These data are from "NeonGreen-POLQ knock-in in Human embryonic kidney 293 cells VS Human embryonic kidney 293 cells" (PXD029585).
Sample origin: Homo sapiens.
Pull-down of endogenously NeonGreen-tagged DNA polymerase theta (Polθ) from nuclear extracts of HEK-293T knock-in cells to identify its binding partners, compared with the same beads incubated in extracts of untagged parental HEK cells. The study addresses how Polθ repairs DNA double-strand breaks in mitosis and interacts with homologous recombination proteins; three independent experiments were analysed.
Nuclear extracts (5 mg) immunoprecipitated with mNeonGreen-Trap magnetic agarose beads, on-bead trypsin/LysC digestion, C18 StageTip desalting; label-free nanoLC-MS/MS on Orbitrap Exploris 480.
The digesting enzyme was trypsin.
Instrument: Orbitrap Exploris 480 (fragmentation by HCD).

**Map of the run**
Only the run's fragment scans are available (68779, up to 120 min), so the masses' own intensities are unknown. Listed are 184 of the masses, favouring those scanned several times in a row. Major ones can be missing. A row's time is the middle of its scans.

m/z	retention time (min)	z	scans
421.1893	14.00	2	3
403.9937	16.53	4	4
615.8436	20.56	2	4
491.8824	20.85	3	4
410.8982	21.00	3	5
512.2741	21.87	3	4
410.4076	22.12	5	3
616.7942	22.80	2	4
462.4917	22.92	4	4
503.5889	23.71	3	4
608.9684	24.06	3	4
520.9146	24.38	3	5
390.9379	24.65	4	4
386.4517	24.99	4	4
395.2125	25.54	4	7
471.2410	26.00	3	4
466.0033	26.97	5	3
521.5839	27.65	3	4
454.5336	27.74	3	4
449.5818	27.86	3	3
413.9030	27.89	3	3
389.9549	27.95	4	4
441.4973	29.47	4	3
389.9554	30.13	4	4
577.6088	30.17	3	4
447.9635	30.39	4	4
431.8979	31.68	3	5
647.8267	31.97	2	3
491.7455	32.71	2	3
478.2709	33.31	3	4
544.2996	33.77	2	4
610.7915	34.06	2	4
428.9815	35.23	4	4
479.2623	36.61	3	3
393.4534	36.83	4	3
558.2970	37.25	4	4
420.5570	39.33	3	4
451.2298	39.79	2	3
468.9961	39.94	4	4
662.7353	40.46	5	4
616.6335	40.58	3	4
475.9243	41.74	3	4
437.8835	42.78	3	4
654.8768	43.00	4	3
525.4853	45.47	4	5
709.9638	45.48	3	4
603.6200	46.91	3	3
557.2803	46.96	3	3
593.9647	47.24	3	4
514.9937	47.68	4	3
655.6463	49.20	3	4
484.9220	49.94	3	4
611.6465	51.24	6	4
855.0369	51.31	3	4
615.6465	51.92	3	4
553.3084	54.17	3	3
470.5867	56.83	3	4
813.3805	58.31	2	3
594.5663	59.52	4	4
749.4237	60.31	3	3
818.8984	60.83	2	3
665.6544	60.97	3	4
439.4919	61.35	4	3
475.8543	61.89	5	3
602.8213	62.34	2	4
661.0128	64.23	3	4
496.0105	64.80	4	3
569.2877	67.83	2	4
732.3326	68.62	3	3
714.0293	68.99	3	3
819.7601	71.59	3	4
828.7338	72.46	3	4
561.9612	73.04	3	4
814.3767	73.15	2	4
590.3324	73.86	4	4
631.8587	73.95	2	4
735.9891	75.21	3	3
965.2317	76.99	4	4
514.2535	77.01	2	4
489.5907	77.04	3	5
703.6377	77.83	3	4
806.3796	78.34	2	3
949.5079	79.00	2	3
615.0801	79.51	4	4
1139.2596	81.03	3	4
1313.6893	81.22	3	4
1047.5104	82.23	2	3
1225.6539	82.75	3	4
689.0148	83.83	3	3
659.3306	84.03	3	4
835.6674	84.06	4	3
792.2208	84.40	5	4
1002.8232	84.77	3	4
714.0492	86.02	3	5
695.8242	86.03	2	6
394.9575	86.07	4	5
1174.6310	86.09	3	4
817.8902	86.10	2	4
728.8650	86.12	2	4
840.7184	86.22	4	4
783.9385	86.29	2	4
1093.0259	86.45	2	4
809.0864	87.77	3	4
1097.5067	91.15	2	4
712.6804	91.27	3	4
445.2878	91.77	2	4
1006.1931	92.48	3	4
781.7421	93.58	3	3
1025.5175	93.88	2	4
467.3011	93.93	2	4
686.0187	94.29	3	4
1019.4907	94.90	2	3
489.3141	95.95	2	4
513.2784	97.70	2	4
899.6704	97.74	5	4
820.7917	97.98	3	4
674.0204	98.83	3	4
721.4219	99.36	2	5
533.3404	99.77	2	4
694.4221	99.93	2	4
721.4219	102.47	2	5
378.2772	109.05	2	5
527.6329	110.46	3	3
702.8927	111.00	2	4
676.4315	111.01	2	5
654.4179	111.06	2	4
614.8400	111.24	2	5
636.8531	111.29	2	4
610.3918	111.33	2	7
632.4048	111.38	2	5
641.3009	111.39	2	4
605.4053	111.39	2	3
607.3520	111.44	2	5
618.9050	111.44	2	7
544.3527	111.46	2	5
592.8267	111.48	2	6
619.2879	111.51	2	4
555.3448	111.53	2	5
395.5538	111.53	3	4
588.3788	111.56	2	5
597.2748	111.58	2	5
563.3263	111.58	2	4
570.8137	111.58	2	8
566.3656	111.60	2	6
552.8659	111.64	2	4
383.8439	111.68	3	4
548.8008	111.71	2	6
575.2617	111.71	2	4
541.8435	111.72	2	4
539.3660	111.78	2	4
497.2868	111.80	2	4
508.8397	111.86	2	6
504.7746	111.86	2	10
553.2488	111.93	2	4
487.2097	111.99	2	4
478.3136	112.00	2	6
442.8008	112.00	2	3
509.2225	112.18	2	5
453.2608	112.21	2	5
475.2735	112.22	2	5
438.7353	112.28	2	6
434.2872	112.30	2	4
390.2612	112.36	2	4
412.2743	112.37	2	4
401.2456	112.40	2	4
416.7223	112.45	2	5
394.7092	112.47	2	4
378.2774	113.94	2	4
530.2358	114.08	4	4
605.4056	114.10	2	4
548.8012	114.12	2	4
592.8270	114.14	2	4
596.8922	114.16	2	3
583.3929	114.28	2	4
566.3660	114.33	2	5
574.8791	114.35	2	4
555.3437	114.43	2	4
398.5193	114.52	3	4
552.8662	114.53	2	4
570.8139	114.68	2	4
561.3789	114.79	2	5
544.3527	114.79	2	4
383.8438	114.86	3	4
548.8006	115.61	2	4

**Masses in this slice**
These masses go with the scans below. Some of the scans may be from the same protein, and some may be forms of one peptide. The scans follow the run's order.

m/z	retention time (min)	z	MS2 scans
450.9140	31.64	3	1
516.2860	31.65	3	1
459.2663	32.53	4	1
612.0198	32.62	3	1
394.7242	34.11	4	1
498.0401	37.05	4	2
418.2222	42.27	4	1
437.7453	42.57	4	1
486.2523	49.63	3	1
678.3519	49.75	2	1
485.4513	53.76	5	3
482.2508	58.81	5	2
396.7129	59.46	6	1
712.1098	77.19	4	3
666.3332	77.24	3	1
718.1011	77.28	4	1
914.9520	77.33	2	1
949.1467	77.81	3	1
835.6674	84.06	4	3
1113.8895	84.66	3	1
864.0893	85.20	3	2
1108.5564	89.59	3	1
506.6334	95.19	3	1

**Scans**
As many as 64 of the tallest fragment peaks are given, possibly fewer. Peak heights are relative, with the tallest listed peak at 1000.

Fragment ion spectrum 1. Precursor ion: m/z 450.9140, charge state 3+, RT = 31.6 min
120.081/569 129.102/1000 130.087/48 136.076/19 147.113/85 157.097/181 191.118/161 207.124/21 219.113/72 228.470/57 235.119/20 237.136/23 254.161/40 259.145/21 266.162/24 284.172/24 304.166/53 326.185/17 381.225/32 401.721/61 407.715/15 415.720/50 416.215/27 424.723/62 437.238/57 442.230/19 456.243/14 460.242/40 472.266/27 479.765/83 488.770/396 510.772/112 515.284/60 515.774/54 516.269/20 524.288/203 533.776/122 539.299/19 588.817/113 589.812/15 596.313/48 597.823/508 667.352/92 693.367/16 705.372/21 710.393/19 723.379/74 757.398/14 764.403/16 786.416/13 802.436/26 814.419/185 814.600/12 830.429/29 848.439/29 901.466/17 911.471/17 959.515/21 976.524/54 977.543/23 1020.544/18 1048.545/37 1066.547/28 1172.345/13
Fragment annotation: 147.113 -> y1 +K, 284.172 -> y2 +H, 381.225 -> y3 +P, 191.118 -> y3++, 539.299 -> y5 +TG, 723.379 -> y7 +PS, 976.524 -> y9 +PR, 488.770 -> y9++, 524.288 -> y10++ +A, 597.823 -> y11++ +F, 157.097 -> b2 +GV, 304.166 -> b3 +F, 130.087 -> y1-NH3, 266.162 -> y2-H2O, 705.372 -> y7-H2O, 959.515 -> y9-NH3, 479.765 -> y9-H2O++, 515.284 -> y10-H2O++, 515.774 -> y10-NH3++, 588.817 -> y11-H2O++, 129.102 -> a2, 207.124 -> PH-CO internal, 219.113 -> FA internal, 235.119 -> PH internal, 254.161 -> PR internal, 472.266 -> FAPR internal, 596.313 -> PRPSTG internal, 120.081 -> Imm-F
Potential peptides: {"GVFAPRPSTGPHK": "99%"}
From: Small ribosomal subunit protein eS4, X isoform (RPS4X, P62701) (or a close relative)

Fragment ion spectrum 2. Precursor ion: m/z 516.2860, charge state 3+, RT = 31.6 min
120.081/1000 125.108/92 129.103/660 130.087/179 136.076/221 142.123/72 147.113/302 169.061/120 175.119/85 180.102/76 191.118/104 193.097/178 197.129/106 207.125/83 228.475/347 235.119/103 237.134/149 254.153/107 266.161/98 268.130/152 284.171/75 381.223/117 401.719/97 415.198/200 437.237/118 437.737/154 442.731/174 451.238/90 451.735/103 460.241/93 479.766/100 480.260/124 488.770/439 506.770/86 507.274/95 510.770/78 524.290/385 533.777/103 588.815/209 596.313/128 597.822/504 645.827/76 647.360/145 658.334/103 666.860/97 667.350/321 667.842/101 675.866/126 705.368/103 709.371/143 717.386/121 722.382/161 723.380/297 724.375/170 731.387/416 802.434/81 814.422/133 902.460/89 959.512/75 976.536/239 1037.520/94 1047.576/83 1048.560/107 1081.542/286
Against scan 1, this peptide measures about 196.12 Da heavier. Recurring here: scan 1's y2, y3, y3++, y7, y9, y9++, y10++ and y11++.
Fragment annotation: 147.113 -> y1 +K, 284.171 -> y2 +H, 381.223 -> y3 +P, 191.118 -> y3++, 723.380 -> y7, 976.536 -> y9 +PR, 488.770 -> y9++, 1047.576 -> y10 +A, 524.290 -> y10++, 597.822 -> y11++ +F, 647.360 -> y12++ +V, 675.866 -> y13++ +G, 717.386 -> y14++ +T[Dehydrated], 197.129 -> b2 +LT[Dehydrated], 254.153 -> b3 +G, 129.103 -> y1-H2O, 130.087 -> y1-NH3, 266.161 -> y2-H2O, 705.368 -> y7-H2O, 959.512 -> y9-NH3, 479.766 -> y9-H2O++, 480.260 -> y9-NH3++, 588.815 -> y11-H2O++, 666.860 -> y13-H2O++, 667.350 -> y13-NH3++, 207.125 -> PH-CO internal, 235.119 -> PH internal, 596.313 -> PRPSTG internal, 120.081 -> Imm-F
Potential peptides: {"LT[Dehydrated]GVFAPRPSTGPHK": "90%"}
From: Small ribosomal subunit protein eS4, X isoform (RPS4X, P62701) (or a close relative)

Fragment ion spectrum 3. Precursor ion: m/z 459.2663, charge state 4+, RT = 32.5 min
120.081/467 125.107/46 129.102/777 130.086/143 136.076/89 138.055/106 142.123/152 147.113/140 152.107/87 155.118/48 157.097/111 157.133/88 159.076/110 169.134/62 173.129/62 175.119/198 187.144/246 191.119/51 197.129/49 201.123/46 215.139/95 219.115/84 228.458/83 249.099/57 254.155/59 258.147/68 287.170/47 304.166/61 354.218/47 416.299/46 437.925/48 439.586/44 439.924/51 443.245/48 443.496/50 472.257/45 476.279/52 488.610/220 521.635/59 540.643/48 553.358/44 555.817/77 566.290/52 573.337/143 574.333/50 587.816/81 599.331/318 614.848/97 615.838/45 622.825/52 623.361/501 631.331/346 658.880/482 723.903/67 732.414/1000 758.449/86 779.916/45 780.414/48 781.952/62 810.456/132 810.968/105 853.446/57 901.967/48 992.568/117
Fragment annotation: 175.119 -> y1 +R, 416.299 -> y3 +KL, 553.358 -> y4 +H, 354.218 -> y6++ +GP, 992.568 -> y9 +PST, 623.361 -> y11++ +PR, 658.880 -> y12++ +A, 439.586 -> y12+++, 732.414 -> y13++ +F, 488.610 -> y13+++, 781.952 -> y14++ +V, 521.635 -> y14+++, 810.456 -> y15++ +G, 540.643 -> y15+++, 574.333 -> y16+++ +T, 215.139 -> b2 +LT, 614.848 -> y11-NH3++, 723.903 -> y13-NH3++, 197.129 -> b2-H2O, 187.144 -> a2, 129.102 -> GV-CO internal, 157.097 -> GV internal, 159.076 -> TG internal, 258.147 -> TGV internal, 304.166 -> GVF internal, 120.081 -> Imm-F, 439.924 -> y12+++ isotope
Potential peptides: {"LTGVFAPRPSTGPHKLR": "99%"}
From: Small ribosomal subunit protein eS4, X isoform (RPS4X, P62701) (or a close relative)

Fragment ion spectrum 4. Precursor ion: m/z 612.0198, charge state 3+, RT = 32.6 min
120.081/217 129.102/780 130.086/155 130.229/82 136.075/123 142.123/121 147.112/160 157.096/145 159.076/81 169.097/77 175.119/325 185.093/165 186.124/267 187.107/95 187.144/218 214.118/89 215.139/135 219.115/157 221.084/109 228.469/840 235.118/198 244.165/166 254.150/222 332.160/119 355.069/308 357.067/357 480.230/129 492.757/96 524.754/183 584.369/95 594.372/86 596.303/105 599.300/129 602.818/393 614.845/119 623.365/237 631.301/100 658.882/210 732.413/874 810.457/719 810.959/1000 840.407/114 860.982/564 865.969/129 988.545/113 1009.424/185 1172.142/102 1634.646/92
Same neutral mass as scan 3, in a different charge state and at about the same time. Shared peaks include that scan's b2, y1, y11++, y12++, y13++ and y15++.
Fragment annotation: 175.119 -> y1 +R, 623.365 -> y11++, 658.882 -> y12++ +A, 732.413 -> y13++ +F, 810.457 -> y15++ +GV, 860.982 -> y16++ +T, 215.139 -> b2 +LT, 614.845 -> y11-NH3++, 254.150 -> b3-H2O, 187.144 -> a2, 244.165 -> a3, 120.081 -> Imm-F, 810.959 -> y15++ isotope
Potential peptides: {"LTGVFAPRPSTGPHKLR": "90%"}
From: Small ribosomal subunit protein eS4, X isoform (RPS4X, P62701) (or a close relative)

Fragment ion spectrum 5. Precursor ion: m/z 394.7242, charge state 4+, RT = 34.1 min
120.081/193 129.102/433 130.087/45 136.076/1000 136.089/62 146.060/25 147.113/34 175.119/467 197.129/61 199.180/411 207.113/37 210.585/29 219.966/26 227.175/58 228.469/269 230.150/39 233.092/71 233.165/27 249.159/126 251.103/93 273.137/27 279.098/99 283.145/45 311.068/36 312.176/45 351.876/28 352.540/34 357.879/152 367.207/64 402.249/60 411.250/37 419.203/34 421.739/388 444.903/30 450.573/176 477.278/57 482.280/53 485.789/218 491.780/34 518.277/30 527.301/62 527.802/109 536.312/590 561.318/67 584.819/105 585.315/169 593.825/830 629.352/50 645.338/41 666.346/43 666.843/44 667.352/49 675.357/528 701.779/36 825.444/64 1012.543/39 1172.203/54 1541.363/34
Fragment annotation: 175.119 -> y1 +R, 312.176 -> y2 +H, 411.250 -> y3 +V, 482.280 -> y4 +A, 629.352 -> y5 +F, 421.739 -> y7++ +GR, 485.789 -> y8++ +K, 536.312 -> y9++ +T, 357.879 -> y9+++, 593.825 -> y10++ +D, 675.357 -> y11++ +Y, 450.573 -> y11+++, 227.175 -> b2 +LI, 825.444 -> y7-NH3, 477.278 -> y8-NH3++, 527.802 -> y9-NH3++, 584.819 -> y10-H2O++, 585.315 -> y10-NH3++, 666.346 -> y11-H2O++, 666.843 -> y11-NH3++, 199.180 -> a2, 230.150 -> TK internal, 251.103 -> YD-CO internal, 279.098 -> YD internal, 120.081 -> Imm-F, 136.076 -> Imm-Y
Potential peptides: {"LIYDTKGRFAVHR": "99%"}
From: Small ribosomal subunit protein eS4, X isoform (RPS4X, P62701)

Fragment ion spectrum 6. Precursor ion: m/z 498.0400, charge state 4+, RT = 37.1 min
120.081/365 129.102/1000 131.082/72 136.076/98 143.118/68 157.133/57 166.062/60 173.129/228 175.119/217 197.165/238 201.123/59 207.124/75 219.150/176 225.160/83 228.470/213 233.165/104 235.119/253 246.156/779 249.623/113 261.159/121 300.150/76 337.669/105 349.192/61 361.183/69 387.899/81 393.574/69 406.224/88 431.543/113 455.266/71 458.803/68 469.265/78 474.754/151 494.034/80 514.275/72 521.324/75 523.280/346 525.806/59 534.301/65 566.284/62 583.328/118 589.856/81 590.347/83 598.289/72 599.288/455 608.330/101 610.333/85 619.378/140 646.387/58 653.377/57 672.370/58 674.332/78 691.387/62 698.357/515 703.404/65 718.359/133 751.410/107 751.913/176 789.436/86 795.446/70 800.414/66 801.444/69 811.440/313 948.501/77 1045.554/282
Fragment annotation: 175.119 -> y1 +R, 246.156 -> y2 +A, 361.183 -> y3 +D, 249.623 -> y4++ +H, 599.288 -> y5 +T, 300.150 -> y5++, 698.357 -> y6 +V, 811.440 -> y7 +L, 406.224 -> y7++, 948.501 -> y8 +H, 474.754 -> y8++, 1045.554 -> y9 +P, 523.280 -> y9++, 349.192 -> y9+++, 608.330 -> y11++ +GI, 751.410 -> y14++ +GTK, 534.301 -> y15+++ +V, 583.328 -> y16+++ +F, 646.387 -> b6, 521.324 -> b10++, 589.856 -> b11++ +H, 393.574 -> b11+++, 514.275 -> y9-H2O++, 225.160 -> b2-NH3, 173.129 -> VT-CO internal, 201.123 -> VT internal, 207.124 -> PH-CO internal, 233.165 -> IF-CO internal, 235.119 -> PH internal, 261.159 -> IF internal, 120.081 -> Imm-F, 751.913 -> y14++ isotope
Potential peptides: {"KIFVGTKGIPHLVTHDAR": "99%"}
From: Small ribosomal subunit protein eS4, X isoform (RPS4X, P62701)

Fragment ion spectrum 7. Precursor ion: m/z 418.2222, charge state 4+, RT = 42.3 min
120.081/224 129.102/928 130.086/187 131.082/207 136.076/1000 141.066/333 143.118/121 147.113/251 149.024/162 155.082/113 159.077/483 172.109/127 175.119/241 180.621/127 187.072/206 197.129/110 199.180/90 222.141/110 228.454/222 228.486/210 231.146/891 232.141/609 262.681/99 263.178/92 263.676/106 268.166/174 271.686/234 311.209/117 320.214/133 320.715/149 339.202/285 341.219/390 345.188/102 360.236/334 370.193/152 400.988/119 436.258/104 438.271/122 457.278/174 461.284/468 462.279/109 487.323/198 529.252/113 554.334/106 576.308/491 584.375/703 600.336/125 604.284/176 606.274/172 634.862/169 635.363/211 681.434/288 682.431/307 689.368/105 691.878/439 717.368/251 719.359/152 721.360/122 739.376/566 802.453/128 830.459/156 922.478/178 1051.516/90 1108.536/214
Fragment annotation: 175.119 -> y1 +R, 232.141 -> y2 +G, 360.236 -> y3 +K, 180.621 -> y3++, 461.284 -> y4 +T, 231.146 -> y4++, 576.308 -> y5 +D, 739.376 -> y6 +Y, 370.193 -> y6++, 634.862 -> y10++, 691.878 -> y11++ +N, 159.077 -> b2 +TG, 172.109 -> y3-NH3++, 222.141 -> y4-H2O++, 721.360 -> y6-H2O, 141.066 -> b2-H2O, 131.082 -> a2, 187.072 -> GE internal, 120.081 -> Imm-F, 136.076 -> Imm-Y, 635.363 -> y10++ isotope
Potential peptides: {"TGENFRLIYDTKGR": "99%"}
From: Small ribosomal subunit protein eS4, X isoform (RPS4X, P62701)
Likely interfering peptide: LKQSLPPGLAVK [z=3] - 147.113 -> y1, 457.278 -> b4, 487.323 -> y5, 584.375 -> y6, 681.434 -> y7

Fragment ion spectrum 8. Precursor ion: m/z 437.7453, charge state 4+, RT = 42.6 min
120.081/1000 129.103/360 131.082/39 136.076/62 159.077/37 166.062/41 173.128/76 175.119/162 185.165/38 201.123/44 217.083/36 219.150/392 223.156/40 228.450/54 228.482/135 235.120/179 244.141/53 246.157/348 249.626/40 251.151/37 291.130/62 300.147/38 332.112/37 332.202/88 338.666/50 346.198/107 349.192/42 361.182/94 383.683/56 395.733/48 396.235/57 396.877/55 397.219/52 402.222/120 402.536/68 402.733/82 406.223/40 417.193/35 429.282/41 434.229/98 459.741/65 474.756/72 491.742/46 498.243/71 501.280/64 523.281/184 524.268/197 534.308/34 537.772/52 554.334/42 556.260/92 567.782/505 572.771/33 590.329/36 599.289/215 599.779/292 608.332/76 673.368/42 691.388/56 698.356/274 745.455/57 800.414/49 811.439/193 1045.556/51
Against scan 6, the neutral mass is about 241.18 Da lighter. Recurring here: that scan's y7, y7++, y8++, y9, y9++, y9+++, y11++ and y15+++.
Fragment annotation: 175.119 -> y1 +R, 246.157 -> y2 +A, 361.182 -> y3 +D, 498.243 -> y4 +H, 249.626 -> y4++, 599.289 -> y5 +T, 300.147 -> y5++, 698.356 -> y6 +V, 811.439 -> y7 +L, 406.223 -> y7++, 474.756 -> y8++ +H, 1045.556 -> y9 +P, 523.281 -> y9++, 349.192 -> y9+++, 608.332 -> y11++ +GI, 501.280 -> y14+++ +GTK, 534.308 -> y15+++ +V, 590.329 -> b6, 397.219 -> y7-H2O++, 219.150 -> a2, 131.082 -> GT-CO internal, 159.077 -> GT internal, 173.128 -> VT-CO internal, 201.123 -> VT internal, 223.156 -> HL-CO internal, 235.120 -> PH internal, 251.151 -> HL internal, 120.081 -> Imm-F
Potential peptides: {"FVGTKGIPHLVTHDAR": "99%"}
From: Small ribosomal subunit protein eS4, X isoform (RPS4X, P62701)

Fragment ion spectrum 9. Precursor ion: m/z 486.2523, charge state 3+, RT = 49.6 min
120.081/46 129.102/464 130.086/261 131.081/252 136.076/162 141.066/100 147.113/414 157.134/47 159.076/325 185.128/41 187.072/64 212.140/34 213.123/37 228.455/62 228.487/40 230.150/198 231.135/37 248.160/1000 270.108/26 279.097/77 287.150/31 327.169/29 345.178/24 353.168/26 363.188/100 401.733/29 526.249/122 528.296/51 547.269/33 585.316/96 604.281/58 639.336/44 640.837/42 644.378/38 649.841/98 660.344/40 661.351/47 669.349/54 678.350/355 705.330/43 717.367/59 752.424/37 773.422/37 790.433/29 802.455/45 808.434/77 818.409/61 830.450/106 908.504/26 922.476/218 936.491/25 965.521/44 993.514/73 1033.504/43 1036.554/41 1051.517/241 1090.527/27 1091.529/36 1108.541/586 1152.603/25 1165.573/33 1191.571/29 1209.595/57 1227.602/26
Compared with scan 7, the neutral mass is about 213.12 Da lighter. The peaks in common include that scan's b2. Moved by the same mass, divided by the ion's charge: scan 7's y3 to 147.113 (y1 here), y4 to 248.160 (y2 here), y5 to 363.188 (y3 here), y6 to 526.249 (y4 here), y10++ to 528.296 (y8++ here).
Fragment annotation: 147.113 -> y1 +K, 248.160 -> y2 +T, 363.188 -> y3 +D, 526.249 -> y4 +Y, 639.336 -> y5 +I, 752.424 -> y6 +L, 908.504 -> y7 +R, 528.296 -> y8++ +F, 585.316 -> y9++ +N, 649.841 -> y10++ +E, 678.350 -> y11++ +G, 159.076 -> b2 +TG, 705.330 -> b6, 353.168 -> b6++, 818.409 -> b7 +L, 1209.595 -> b10 +IYD, 129.102 -> y1-H2O, 130.086 -> y1-NH3, 230.150 -> y2-H2O, 231.135 -> y2-NH3, 345.178 -> y3-H2O, 1152.603 -> y9-NH3, 640.837 -> y10-H2O++, 669.349 -> y11-H2O++, 141.066 -> b2-H2O, 270.108 -> b3-H2O, 1191.571 -> b10-H2O, 131.081 -> a2, 187.072 -> GE internal, 279.097 -> YD internal, 120.081 -> Imm-F, 136.076 -> Imm-Y
Potential peptides: {"TGENFRLIYDTK": "99%"}
From: Small ribosomal subunit protein eS4, X isoform (RPS4X, P62701)

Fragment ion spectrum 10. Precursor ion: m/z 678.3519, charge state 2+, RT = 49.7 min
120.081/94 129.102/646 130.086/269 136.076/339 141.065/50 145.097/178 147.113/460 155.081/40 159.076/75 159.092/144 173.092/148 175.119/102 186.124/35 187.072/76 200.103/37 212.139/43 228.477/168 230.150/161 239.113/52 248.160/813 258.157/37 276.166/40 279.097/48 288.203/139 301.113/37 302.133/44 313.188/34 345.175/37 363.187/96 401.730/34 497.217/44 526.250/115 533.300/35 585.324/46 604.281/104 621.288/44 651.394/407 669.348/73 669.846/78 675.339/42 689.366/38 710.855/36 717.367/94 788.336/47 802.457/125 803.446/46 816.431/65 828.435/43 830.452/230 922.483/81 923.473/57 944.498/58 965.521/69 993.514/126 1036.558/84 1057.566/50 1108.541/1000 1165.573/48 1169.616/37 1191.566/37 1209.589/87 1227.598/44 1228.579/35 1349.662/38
Against scan 9, the neutral mass is about 101.05 Da lighter. Shared peaks include scan 9's y1, y2, y3, y4 and y9++. Moved by the same mass: scan 9's b6 to 604.281 (b5 here), b7 to 717.367 (b6 here), b10 to 1108.541 (b9 here).
Fragment annotation: 147.113 -> y1 +K, 248.160 -> y2 +T, 363.187 -> y3 +D, 526.250 -> y4 +Y, 585.324 -> y9++, 187.072 -> b2 +GE, 301.113 -> b3 +N, 604.281 -> b5 +FR, 717.367 -> b6 +L, 830.452 -> b7 +I, 993.514 -> b8 +Y, 1108.541 -> b9 +D, 1209.589 -> b10 +T, 129.102 -> y1-H2O, 130.086 -> y1-NH3, 230.150 -> y2-H2O, 345.175 -> y3-H2O, 159.076 -> a2, 802.457 -> a7, 965.521 -> a8, 669.348 -> parent-H2O++, 279.097 -> YD internal, 120.081 -> Imm-F, 136.076 -> Imm-Y, 669.846 -> parent-H2O++ isotope
Potential peptides: {"GENFRLIYDTK": "99%"}
From: Small ribosomal subunit protein eS4, X isoform (RPS4X, P62701)

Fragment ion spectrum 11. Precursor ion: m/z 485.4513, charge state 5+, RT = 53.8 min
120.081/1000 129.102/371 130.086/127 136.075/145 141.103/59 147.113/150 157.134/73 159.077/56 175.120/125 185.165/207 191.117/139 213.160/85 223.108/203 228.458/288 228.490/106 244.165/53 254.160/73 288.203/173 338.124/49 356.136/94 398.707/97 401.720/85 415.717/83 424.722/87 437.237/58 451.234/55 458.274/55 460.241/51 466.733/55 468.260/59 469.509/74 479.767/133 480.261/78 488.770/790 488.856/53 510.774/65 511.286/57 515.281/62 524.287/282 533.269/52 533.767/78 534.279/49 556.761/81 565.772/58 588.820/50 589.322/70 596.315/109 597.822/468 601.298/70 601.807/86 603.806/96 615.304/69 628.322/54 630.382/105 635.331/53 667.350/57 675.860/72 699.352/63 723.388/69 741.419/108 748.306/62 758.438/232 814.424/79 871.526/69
Fragment annotation: 147.113 -> y1 +K, 191.117 -> y3++ +PH, 723.388 -> y7, 488.770 -> y9++ +PR, 524.287 -> y10++ +A, 597.822 -> y11++ +F, 675.860 -> y13++ +GV, 356.136 -> b2 +HW[Dioxidation], 565.772 -> b9++, 615.304 -> b10++ +V, 129.102 -> y1-H2O, 130.086 -> y1-NH3, 479.767 -> y9-H2O++, 480.261 -> y9-NH3++, 515.281 -> y10-H2O++, 588.820 -> y11-H2O++, 667.350 -> y13-NH3++, 338.124 -> b2-H2O, 556.761 -> b9-H2O++, 159.077 -> TG internal, 254.160 -> PR internal, 596.315 -> PRPSTG internal, 120.081 -> Imm-F, 589.322 -> y11-H2O++ isotope
Potential peptides: {"HW[Dioxidation]M[Oxidation]LDKLTGVFAPRPSTGPHK": "40%"}
From: Small ribosomal subunit protein eS4, X isoform (RPS4X, P62701) (or a close relative), if the peptide is right

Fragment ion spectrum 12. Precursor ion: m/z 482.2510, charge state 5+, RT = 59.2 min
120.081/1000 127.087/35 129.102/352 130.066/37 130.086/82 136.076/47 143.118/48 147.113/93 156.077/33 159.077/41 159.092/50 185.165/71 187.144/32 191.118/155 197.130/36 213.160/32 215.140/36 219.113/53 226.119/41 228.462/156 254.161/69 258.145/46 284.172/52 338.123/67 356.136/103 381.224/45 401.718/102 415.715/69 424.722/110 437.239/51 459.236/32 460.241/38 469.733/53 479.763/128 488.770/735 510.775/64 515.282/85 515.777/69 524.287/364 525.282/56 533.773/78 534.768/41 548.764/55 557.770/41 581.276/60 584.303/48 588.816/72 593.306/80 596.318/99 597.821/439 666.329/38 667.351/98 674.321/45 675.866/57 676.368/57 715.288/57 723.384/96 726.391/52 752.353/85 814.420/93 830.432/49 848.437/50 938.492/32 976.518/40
Relative to scan 1, the neutral mass is about 1056.50 Da heavier. Recurring here: that scan's y1, y2, y3, y3++, y7, y9++, y10++ and y11++.
Fragment annotation: 147.113 -> y1 +K, 284.172 -> y2 +H, 381.224 -> y3 +P, 191.118 -> y3++, 723.384 -> y7, 488.770 -> y9++ +PR, 524.287 -> y10++ +A, 597.821 -> y11++ +F, 675.866 -> y13++ +GV, 726.391 -> y14++ +T, 356.136 -> b2 +HW[Dioxidation], 715.288 -> b5 +MLD, 557.770 -> b9++, 129.102 -> y1-H2O, 130.086 -> y1-NH3, 479.763 -> y9-H2O++, 515.282 -> y10-H2O++, 515.777 -> y10-NH3++, 588.816 -> y11-H2O++, 667.351 -> y13-NH3++, 338.123 -> b2-H2O, 469.733 -> b7-H2O++, 548.764 -> b9-H2O++, 159.077 -> TG internal, 187.144 -> LT-CO internal, 197.130 -> LT-H2O internal, 215.140 -> LT internal, 219.113 -> FA internal, 254.161 -> PR internal, 258.145 -> TGV internal, 596.318 -> PRPSTG internal, 120.081 -> Imm-F, 159.092 -> Imm-W, 676.368 -> y13++ isotope
Potential peptides: {"HW[Dioxidation]MLDKLTGVFAPRPSTGPHK": "85%"}
From: Small ribosomal subunit protein eS4, X isoform (RPS4X, P62701) (or a close relative)

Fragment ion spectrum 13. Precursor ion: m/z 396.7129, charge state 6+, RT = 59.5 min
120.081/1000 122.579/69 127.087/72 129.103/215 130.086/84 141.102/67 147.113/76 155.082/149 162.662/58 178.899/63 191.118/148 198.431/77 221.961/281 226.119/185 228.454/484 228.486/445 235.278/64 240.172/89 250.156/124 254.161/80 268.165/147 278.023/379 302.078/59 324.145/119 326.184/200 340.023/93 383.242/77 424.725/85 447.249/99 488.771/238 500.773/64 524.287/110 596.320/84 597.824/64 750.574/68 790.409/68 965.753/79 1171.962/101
Relative to scan 12, the neutral mass is about 31.98 Da lighter. Shared peaks include scan 12's y1, y3++, y9++, y10++ and y11++. Moved by the same mass: that scan's b2 to 324.145.
Fragment annotation: 147.113 -> y1 +K, 191.118 -> y3++ +PH, 488.771 -> y9++, 326.184 -> y9+++, 524.287 -> y10++ +A, 597.824 -> y11++ +F, 324.145 -> b2 +HW, 129.103 -> y1-H2O, 130.086 -> y1-NH3, 596.320 -> PRPSTG internal, 120.081 -> Imm-F
Potential peptides: {"HWMLDKLTGVFAPRPSTGPHK": "90%"}
From: Small ribosomal subunit protein eS4, X isoform (RPS4X, P62701) (or a close relative)

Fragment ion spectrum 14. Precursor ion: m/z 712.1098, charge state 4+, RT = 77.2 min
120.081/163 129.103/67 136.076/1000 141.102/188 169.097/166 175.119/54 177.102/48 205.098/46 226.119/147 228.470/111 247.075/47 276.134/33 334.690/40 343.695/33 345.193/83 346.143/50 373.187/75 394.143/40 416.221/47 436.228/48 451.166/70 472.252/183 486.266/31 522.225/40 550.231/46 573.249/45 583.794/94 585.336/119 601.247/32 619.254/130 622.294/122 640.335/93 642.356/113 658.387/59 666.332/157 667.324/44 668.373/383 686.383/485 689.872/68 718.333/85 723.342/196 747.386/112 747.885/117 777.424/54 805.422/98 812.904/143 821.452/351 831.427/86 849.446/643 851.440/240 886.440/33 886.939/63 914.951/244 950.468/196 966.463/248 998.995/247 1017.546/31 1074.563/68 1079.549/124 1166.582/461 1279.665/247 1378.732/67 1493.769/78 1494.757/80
Fragment annotation: 175.119 -> y1 +R, 436.228 -> y3 +NF, 622.294 -> y5 +GE, 723.342 -> y6 +T, 851.440 -> y7 +K, 966.463 -> y8 +D, 1079.549 -> y9 +I, 1166.582 -> y10 +S, 583.794 -> y10++, 1279.665 -> y11 +I, 640.335 -> y11++, 1378.732 -> y12 +V, 689.872 -> y12++, 1493.769 -> y13 +D, 747.386 -> y13++, 812.904 -> y14++ +M, 886.440 -> y15++ +F, 914.951 -> y16++ +G, 950.468 -> y17++ +A, 998.995 -> y18++ +P, 666.332 -> y18+++, 472.252 -> b4, 585.336 -> b5 +I, 686.383 -> b6 +T, 343.695 -> b6++, 849.446 -> b7 +Y, 1017.546 -> b9 +PA, 1074.563 -> b10 +G, 120.081 -> b2-NH3++, 668.373 -> b6-H2O, 334.690 -> b6-H2O++, 416.221 -> b7-H2O++, 658.387 -> a6, 821.452 -> a7, 141.102 -> PA-CO internal, 169.097 -> PA internal, 177.102 -> GF-CO internal, 205.098 -> GF internal, 226.119 -> PAG internal, 247.075 -> MD internal, 276.134 -> AGF internal, 346.143 -> MDV internal, 373.187 -> PAGF internal, 394.143 -> FMD internal, 451.166 -> GFMD internal, 486.266 -> RTDI internal, 619.254 -> PAGFMD internal, 136.076 -> Imm-Y, 747.885 -> y13++ isotope, 886.939 -> y15++ isotope
Potential peptides: {"VRTDITYPAGFMDVISIDKTGENFR": "99%"}
From: Small ribosomal subunit protein eS4, X isoform (RPS4X, P62701)

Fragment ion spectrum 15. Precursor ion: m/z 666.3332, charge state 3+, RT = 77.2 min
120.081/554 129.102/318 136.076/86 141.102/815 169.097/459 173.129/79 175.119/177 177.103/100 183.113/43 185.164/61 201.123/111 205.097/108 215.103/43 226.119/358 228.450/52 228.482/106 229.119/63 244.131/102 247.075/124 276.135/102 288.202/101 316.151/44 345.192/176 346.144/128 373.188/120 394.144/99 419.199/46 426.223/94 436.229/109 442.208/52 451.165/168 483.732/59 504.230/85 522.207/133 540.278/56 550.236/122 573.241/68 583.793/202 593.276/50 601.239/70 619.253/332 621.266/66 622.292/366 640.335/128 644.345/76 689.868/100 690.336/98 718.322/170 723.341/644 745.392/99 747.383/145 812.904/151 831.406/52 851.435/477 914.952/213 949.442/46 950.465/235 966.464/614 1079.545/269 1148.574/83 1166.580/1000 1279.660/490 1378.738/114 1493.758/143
Compared with scan 14, this peptide measures about 848.43 Da lighter. The peaks in common include that scan's y11++, y12, y12++, y13, y13++, y14++, y16++ and y17++.
Fragment annotation: 175.119 -> y1 +R, 436.229 -> y3 +NF, 622.292 -> y5 +GE, 723.341 -> y6 +T, 851.435 -> y7 +K, 426.223 -> y7++, 966.464 -> y8 +D, 483.732 -> y8++, 1079.545 -> y9 +I, 540.278 -> y9++, 1166.580 -> y10 +S, 583.793 -> y10++, 1279.660 -> y11 +I, 640.335 -> y11++, 1378.738 -> y12 +V, 689.868 -> y12++, 1493.758 -> y13 +D, 747.383 -> y13++, 812.904 -> y14++ +M, 914.952 -> y16++ +GF, 950.465 -> y17++ +A, 169.097 -> b2 +PA, 226.119 -> b3 +G, 373.188 -> b4 +F, 504.230 -> b5 +M, 619.253 -> b6 +D, 718.322 -> b7 +V, 831.406 -> b8 +I, 419.199 -> y3-NH3, 949.442 -> y8-NH3, 1148.574 -> y10-H2O, 601.239 -> b6-H2O, 141.102 -> a2, 345.192 -> a4, 173.129 -> IS-CO internal, 177.103 -> GF-CO internal, 183.113 -> IS-H2O internal, 201.123 -> IS internal, 205.097 -> GF internal, 215.103 -> DV internal, 229.119 -> ID internal, 244.131 -> DK internal, 247.075 -> MD internal, 276.135 -> AGF internal, 316.151 -> SID internal, 346.144 -> MDV internal, 394.144 -> FMD internal, 451.165 -> GFMD internal, 120.081 -> Imm-F
Potential peptides: {"PAGFMDVISIDKTGENFR": "99%"}
From: Small ribosomal subunit protein eS4, X isoform (RPS4X, P62701)

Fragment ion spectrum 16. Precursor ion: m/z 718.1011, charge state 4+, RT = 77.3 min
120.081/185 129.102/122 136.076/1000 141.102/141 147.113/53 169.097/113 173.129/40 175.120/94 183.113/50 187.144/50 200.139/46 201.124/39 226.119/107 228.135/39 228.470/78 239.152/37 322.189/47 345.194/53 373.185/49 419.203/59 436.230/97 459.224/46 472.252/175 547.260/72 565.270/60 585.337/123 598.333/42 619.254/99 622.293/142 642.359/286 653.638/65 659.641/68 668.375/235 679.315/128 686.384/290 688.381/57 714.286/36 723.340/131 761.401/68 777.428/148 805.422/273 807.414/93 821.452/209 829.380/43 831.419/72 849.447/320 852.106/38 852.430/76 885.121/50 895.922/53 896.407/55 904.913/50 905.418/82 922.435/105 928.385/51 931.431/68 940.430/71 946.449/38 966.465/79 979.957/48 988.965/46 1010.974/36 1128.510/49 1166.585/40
Relative to scan 14, the neutral mass is about 23.97 Da heavier. Shared peaks include that scan's b6, b7, y1, y3, y5, y6, y8 and y10. Shifted by that mass, divided by the ion's charge: that scan's y18++ to 1010.974.
Fragment annotation: 175.120 -> y1 +R, 322.189 -> y2 +F, 436.230 -> y3 +N, 565.270 -> y4 +E, 622.293 -> y5 +G, 723.340 -> y6 +T, 966.465 -> y8 +DK, 1166.585 -> y10 +SI, 1010.974 -> y18++, 472.252 -> b4, 585.337 -> b5 +I, 686.384 -> b6 +T, 849.447 -> b7 +Y, 895.922 -> b16++, 419.203 -> y3-NH3, 547.260 -> y4-H2O, 239.152 -> b2-NH3, 120.081 -> b2-NH3++, 668.375 -> b6-H2O, 821.452 -> a7, 141.102 -> PA-CO internal, 169.097 -> PA internal, 173.129 -> IS-CO internal, 183.113 -> IS-H2O internal, 201.124 -> IS internal, 226.119 -> PAG internal, 373.185 -> RTD internal, 136.076 -> Imm-Y
Potential peptides: {"VRTDITYPAGFMDVISIDKTGENFR plus an aluminium ion in place of three protons (+23.958 Da), site not determined": "90%"}
From: Small ribosomal subunit protein eS4, X isoform (RPS4X, P62701)

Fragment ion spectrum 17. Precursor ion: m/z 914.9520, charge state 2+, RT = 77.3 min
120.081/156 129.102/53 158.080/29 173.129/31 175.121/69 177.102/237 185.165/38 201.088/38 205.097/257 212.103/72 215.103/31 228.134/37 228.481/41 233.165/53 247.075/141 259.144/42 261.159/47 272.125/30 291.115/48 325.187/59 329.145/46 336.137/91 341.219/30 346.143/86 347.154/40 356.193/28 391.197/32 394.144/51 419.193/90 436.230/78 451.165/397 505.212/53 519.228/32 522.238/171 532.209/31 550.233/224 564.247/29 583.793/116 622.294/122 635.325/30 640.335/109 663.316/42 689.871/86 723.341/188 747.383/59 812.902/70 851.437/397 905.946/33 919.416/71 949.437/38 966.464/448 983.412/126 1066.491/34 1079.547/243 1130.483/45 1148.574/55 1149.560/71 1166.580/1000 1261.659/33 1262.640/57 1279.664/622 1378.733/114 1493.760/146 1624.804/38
Compared with scan 15, this peptide measures about 168.09 Da lighter. The peaks in common include that scan's y10++, y11, y11++, y12, y12++, y13, y13++ and y14++. Moved by the same mass: scan 15's b4 to 205.097 (b2 here), b5 to 336.137 (b3 here), b6 to 451.165 (b4 here), b7 to 550.233 (b5 here), b8 to 663.316 (b6 here).
Fragment annotation: 175.121 -> y1 +R, 436.230 -> y3 +NF, 622.294 -> y5 +GE, 723.341 -> y6 +T, 851.437 -> y7 +K, 966.464 -> y8 +D, 1079.547 -> y9 +I, 1166.580 -> y10 +S, 583.793 -> y10++, 1279.664 -> y11 +I, 640.335 -> y11++, 1378.733 -> y12 +V, 689.871 -> y12++, 1493.760 -> y13 +D, 747.383 -> y13++, 1624.804 -> y14 +M, 812.902 -> y14++, 205.097 -> b2 +GF, 336.137 -> b3 +M, 451.165 -> b4 +D, 550.233 -> b5 +V, 663.316 -> b6 +I, 949.437 -> y8-NH3, 1148.574 -> y10-H2O, 1149.560 -> y10-NH3, 1261.659 -> y11-H2O, 1262.640 -> y11-NH3, 177.102 -> a2, 522.238 -> a5, 635.325 -> a6, 905.946 -> parent-H2O++, 215.103 -> DV internal, 247.075 -> MD internal, 346.143 -> MDV internal, 394.144 -> FMD internal, 120.081 -> Imm-F
Potential peptides: {"GFMDVISIDKTGENFR": "99%"}
From: Small ribosomal subunit protein eS4, X isoform (RPS4X, P62701)

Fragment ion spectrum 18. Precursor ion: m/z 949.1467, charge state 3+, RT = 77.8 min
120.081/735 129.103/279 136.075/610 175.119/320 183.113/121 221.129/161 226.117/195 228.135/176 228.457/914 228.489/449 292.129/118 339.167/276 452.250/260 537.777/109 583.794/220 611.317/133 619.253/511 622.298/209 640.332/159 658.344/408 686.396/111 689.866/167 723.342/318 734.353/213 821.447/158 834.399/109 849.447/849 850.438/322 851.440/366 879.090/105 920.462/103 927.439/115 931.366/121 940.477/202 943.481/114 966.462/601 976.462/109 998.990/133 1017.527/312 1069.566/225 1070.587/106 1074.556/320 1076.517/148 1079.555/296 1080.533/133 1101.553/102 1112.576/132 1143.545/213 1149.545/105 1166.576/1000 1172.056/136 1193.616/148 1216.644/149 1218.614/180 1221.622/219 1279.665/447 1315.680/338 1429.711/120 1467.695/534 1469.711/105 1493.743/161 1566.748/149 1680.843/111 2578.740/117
Same neutral mass as scan 14, at another charge. Recurring here: that scan's y9, y10, y10++, y11, y11++, y12++, y13 and y18++.
Fragment annotation: 175.119 -> y1 +R, 622.298 -> y5, 723.342 -> y6 +T, 851.440 -> y7 +K, 966.462 -> y8 +D, 1079.555 -> y9 +I, 1166.576 -> y10 +S, 583.794 -> y10++, 1279.665 -> y11 +I, 640.332 -> y11++, 689.866 -> y12++ +V, 1493.743 -> y13 +D, 998.990 -> y18++, 1080.533 -> y19++ +Y, 686.396 -> b6, 849.447 -> b7 +Y, 1017.527 -> b9 +PA, 1074.556 -> b10 +G, 537.777 -> b10++, 1221.622 -> b11 +F, 611.317 -> b11++, 1467.695 -> b13 +MD, 734.353 -> b13++, 1566.748 -> b14 +V, 940.477 -> b17++ +ISI, 1112.576 -> b20++ +DKT, 834.399 -> y7-NH3, 1149.545 -> y10-NH3, 120.081 -> b2-NH3++, 821.447 -> a7, 943.481 -> parent-NH3+++, 226.117 -> PAG internal, 619.253 -> PAGFMD internal, 136.075 -> Imm-Y
Potential peptides: {"VRTDITYPAGFMDVISIDKTGENFR": "99%"}
From: Small ribosomal subunit protein eS4, X isoform (RPS4X, P62701)

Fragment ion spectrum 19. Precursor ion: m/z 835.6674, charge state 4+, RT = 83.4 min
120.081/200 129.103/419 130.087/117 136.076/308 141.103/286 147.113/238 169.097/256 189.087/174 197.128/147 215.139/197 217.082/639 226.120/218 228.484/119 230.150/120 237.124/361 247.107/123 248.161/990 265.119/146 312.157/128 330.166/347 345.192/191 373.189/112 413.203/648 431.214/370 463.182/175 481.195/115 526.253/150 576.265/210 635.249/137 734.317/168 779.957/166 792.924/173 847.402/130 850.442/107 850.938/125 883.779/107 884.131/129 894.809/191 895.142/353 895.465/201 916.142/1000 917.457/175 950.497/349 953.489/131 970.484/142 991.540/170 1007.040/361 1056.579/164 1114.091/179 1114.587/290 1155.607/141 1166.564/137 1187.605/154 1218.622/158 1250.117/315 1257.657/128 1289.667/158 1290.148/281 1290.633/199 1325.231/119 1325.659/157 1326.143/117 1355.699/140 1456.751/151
Compared with scan 9, this peptide measures about 1882.91 Da heavier. Shared peaks include that scan's y1, y2 and y4.
Fragment annotation: 147.113 -> y1 +K, 248.161 -> y2 +T, 526.253 -> y4 +YD, 1355.699 -> y11, 1456.751 -> y12 +T, 792.924 -> y13++ +K, 850.442 -> y14++ +D, 950.497 -> y16++ +SI, 1007.040 -> y17++ +I, 1056.579 -> y18++ +V, 1114.091 -> y19++ +D, 1187.605 -> y20++ +M[Oxidation], 883.779 -> y23+++ +AGF, 916.142 -> y24+++ +P, 970.484 -> y25+++ +Y, 217.082 -> b2 +TD, 330.166 -> b3 +I, 431.214 -> b4 +T, 129.103 -> y1-H2O, 130.087 -> y1-NH3, 230.150 -> y2-H2O, 1155.607 -> y20-CH4SO++, 312.157 -> b3-H2O, 413.203 -> b4-H2O, 576.265 -> b5-H2O, 189.087 -> a2, 141.103 -> PA-CO internal, 169.097 -> PA internal, 197.128 -> IT-H2O internal, 215.139 -> IT internal, 226.120 -> PAG internal, 237.124 -> TY-CO internal, 247.107 -> TY-H2O internal, 265.119 -> TY internal, 373.189 -> PAGF internal, 635.249 -> PAGFM[Oxidation]D internal, 120.081 -> Imm-F, 136.076 -> Imm-Y, 850.938 -> y14++ isotope, 1114.587 -> y19++ isotope
Potential peptides: {"TDITYPAGFM[Oxidation]DVISIDKTGENFRLIYDTK": "99%"}
From: Small ribosomal subunit protein eS4, X isoform (RPS4X, P62701)

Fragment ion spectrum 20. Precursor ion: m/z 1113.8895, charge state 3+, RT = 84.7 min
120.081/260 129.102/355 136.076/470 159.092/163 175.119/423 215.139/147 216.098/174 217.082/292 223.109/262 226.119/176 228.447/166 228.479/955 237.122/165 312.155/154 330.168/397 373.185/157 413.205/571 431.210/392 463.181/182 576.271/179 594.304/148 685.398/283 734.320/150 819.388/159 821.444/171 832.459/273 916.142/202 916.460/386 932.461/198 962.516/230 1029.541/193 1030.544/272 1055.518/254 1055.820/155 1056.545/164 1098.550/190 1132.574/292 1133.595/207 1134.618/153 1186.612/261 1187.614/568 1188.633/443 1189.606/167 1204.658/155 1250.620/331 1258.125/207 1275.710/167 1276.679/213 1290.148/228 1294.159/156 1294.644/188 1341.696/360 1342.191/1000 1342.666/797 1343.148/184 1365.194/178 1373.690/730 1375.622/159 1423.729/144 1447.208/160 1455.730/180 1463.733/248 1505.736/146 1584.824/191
Same neutral mass as scan 19, at another charge. Recurring here: that scan's b2, b3, b4 and y20++.
Fragment annotation: 1584.824 -> y13, 1187.614 -> y20++, 1373.690 -> y24++, 1505.736 -> y26++ +TY, 217.082 -> b2 +TD, 330.168 -> b3 +I, 431.210 -> b4 +T, 819.388 -> b8, 1294.644 -> b23++, 129.102 -> y1-H2O, 1341.696 -> y24-CH4SO++, 1365.194 -> y24-NH3++, 312.155 -> b3-H2O, 413.205 -> b4-H2O, 576.271 -> b5-H2O, 1342.666 -> b24-NH3++, 226.119 -> PAG internal, 373.185 -> PAGF internal, 120.081 -> Imm-F, 136.076 -> Imm-Y, 1342.191 -> y24-CH4SO++ isotope
Potential peptides: {"TDITYPAGFM[Oxidation]DVISIDKTGENFRLIYDTK": "90%"}
From: Small ribosomal subunit protein eS4, X isoform (RPS4X, P62701)

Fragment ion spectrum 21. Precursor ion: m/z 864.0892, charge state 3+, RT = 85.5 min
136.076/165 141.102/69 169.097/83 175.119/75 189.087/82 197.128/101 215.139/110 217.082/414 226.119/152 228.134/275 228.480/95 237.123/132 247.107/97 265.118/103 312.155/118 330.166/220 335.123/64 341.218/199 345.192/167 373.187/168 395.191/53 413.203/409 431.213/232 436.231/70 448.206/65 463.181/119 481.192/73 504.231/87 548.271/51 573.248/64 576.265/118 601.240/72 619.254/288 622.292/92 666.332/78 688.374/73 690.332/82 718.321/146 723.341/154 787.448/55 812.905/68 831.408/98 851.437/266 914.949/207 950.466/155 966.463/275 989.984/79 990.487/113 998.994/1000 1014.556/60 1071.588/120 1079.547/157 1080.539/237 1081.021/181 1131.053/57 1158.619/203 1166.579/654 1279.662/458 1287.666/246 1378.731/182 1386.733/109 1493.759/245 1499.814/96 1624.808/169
Against scan 14, this peptide measures about 255.16 Da lighter. Recurring here: scan 14's y10, y11, y12, y13, y14++, y16++, y17++ and y18++. Shifted by that mass: that scan's b4 to 217.082 (b2 here), b5 to 330.166 (b3 here), b6 to 431.213 (b4 here).
Fragment annotation: 175.119 -> y1 +R, 436.231 -> y3 +NF, 622.292 -> y5 +GE, 723.341 -> y6 +T, 851.437 -> y7 +K, 1079.547 -> y9 +ID, 1166.579 -> y10 +S, 1279.662 -> y11 +I, 1378.731 -> y12 +V, 1493.759 -> y13 +D, 812.905 -> y14++ +M, 914.949 -> y16++ +GF, 950.466 -> y17++ +A, 998.994 -> y18++ +P, 1131.053 -> y20++ +TY, 217.082 -> b2 +TD, 330.166 -> b3 +I, 431.213 -> b4 +T, 966.463 -> b9, 989.984 -> y18-H2O++, 990.487 -> y18-NH3++, 312.155 -> b3-H2O, 413.203 -> b4-H2O, 576.265 -> b5-H2O, 189.087 -> a2, 141.102 -> PA-CO internal, 169.097 -> PA internal, 197.128 -> IT-H2O internal, 215.139 -> IT internal, 226.119 -> PAG internal, 237.123 -> TY-CO internal, 247.107 -> TY-H2O internal, 265.118 -> TY internal, 373.187 -> PAGF internal, 504.231 -> PAGFM internal, 619.254 -> PAGFMD internal, 136.076 -> Imm-Y
Potential peptides: {"TDITYPAGFMDVISIDKTGENFR": "99%"}
From: Small ribosomal subunit protein eS4, X isoform (RPS4X, P62701)

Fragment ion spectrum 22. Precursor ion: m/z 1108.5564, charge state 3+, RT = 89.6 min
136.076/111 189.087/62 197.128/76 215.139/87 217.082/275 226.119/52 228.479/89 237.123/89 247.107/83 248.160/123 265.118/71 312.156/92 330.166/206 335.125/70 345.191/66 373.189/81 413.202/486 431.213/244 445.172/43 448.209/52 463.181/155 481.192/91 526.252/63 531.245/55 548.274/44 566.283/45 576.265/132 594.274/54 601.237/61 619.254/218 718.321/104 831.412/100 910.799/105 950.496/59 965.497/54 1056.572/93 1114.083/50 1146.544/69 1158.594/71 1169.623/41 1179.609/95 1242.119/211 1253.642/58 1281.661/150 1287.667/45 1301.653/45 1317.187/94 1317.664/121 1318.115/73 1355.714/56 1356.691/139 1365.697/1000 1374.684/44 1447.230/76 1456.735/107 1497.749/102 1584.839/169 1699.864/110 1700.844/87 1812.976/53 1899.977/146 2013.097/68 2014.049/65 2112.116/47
Compared with scan 19, this peptide measures about 15.99 Da lighter. Recurring here: that scan's b4, y2, y4, y11, y12, y16++, y18++ and y19++. Shifted by that mass, divided by the ion's charge: that scan's y20++ to 1179.609.
Fragment annotation: 248.160 -> y2 +TK, 526.252 -> y4 +YD, 1169.623 -> y9, 1355.714 -> y11 +GE, 1456.735 -> y12 +T, 1584.839 -> y13 +K, 1699.864 -> y14 +D, 1899.977 -> y16 +SI, 950.496 -> y16++, 2112.116 -> y18 +VI, 1056.572 -> y18++, 1114.083 -> y19++ +D, 1179.609 -> y20++ +M, 1281.661 -> y22++ +GF, 1317.187 -> y23++ +A, 1365.697 -> y24++ +P, 1447.230 -> y25++ +Y, 1497.749 -> y26++ +T, 217.082 -> b2 +TD, 330.166 -> b3 +I, 431.213 -> b4 +T, 594.274 -> b5 +Y, 1356.691 -> y24-H2O++, 312.156 -> b3-H2O, 413.202 -> b4-H2O, 576.265 -> b5-H2O, 189.087 -> a2, 566.283 -> a5, 197.128 -> IT-H2O internal, 215.139 -> IT internal, 226.119 -> PAG internal, 237.123 -> TY-CO internal, 247.107 -> TY-H2O internal, 265.118 -> TY internal, 373.189 -> PAGF internal, 619.254 -> PAGFMD internal, 136.076 -> Imm-Y
Potential peptides: {"TDITYPAGFMDVISIDKTGENFRLIYDTK": "99%"}
From: Small ribosomal subunit protein eS4, X isoform (RPS4X, P62701)

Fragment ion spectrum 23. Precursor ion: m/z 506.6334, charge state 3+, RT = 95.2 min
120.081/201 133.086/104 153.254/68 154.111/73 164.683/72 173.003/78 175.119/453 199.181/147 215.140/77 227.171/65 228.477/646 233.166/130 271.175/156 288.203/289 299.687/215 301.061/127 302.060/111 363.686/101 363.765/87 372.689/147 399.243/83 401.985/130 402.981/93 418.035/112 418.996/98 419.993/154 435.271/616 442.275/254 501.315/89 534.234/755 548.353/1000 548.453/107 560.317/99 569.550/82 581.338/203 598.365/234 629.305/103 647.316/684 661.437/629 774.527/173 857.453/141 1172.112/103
Fragment annotation: 175.119 -> y1 +R, 288.203 -> y2 +L, 435.271 -> y3 +F, 548.353 -> y4 +I, 661.437 -> y5 +I, 774.527 -> y6 +L, 399.243 -> b3 +LRE, 534.234 -> b4 +C[Dioxidation], 647.316 -> b5 +L, 372.689 -> b6++ +P, 857.453 -> b7 +L, 271.175 -> y2-NH3, 629.305 -> b5-H2O, 363.686 -> b6-H2O++, 120.081 -> Imm-F
Potential peptides: {"LREC[Dioxidation]LPLIIFLR": "85%"}
From: Small ribosomal subunit protein eS4, X isoform (RPS4X, P62701)

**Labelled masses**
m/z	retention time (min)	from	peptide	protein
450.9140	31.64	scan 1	GVFAPRPSTGPHK	RPS4X (or a close relative)
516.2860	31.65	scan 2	LT[Dehydrated]GVFAPRPSTGPHK	RPS4X (or a close relative)
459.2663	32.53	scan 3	LTGVFAPRPSTGPHKLR	RPS4X (or a close relative)
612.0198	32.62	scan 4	LTGVFAPRPSTGPHKLR	RPS4X (or a close relative)
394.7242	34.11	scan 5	LIYDTKGRFAVHR	RPS4X
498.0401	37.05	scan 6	KIFVGTKGIPHLVTHDAR	RPS4X
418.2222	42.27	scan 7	TGENFRLIYDTKGR	RPS4X
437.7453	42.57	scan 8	FVGTKGIPHLVTHDAR	RPS4X
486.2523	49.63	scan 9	TGENFRLIYDTK	RPS4X
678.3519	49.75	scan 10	GENFRLIYDTK	RPS4X
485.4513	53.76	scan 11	HW[Dioxidation]M[Oxidation]LDKLTGVFAPRPSTGPHK (only a guess)	RPS4X (or a close relative), if the peptide is right
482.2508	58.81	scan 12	HW[Dioxidation]MLDKLTGVFAPRPSTGPHK	RPS4X (or a close relative)
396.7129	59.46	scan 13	HWMLDKLTGVFAPRPSTGPHK	RPS4X (or a close relative)
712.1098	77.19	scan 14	VRTDITYPAGFMDVISIDKTGENFR	RPS4X
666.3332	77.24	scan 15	PAGFMDVISIDKTGENFR	RPS4X
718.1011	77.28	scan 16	VRTDITYPAGFMDVISIDKTGENFR and an aluminium ion in place of three protons (+23.958 Da), position not fixed by the fragments	RPS4X
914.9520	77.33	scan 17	GFMDVISIDKTGENFR	RPS4X
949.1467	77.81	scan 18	VRTDITYPAGFMDVISIDKTGENFR	RPS4X
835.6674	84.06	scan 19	TDITYPAGFM[Oxidation]DVISIDKTGENFRLIYDTK	RPS4X
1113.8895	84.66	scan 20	TDITYPAGFM[Oxidation]DVISIDKTGENFRLIYDTK	RPS4X
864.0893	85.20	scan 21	TDITYPAGFMDVISIDKTGENFR	RPS4X
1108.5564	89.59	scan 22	TDITYPAGFMDVISIDKTGENFRLIYDTK	RPS4X
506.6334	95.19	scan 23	LREC[Dioxidation]LPLIIFLR	RPS4X

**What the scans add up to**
- Scans 1, 2, 3, 4, 5, 6, 7, 8, 9, 10, 12, 13, 14, 15, 16, 17, 18, 19, 20, 21, 22 and 23: 16 peptides of Small ribosomal subunit protein eS4, X isoform (RPS4X, P62701). These scans cover residues 17-49, 76-113 and 128-145 of its 263 residues. 4 of the peptides could also come from a close relative. Scan 11 may belong here too.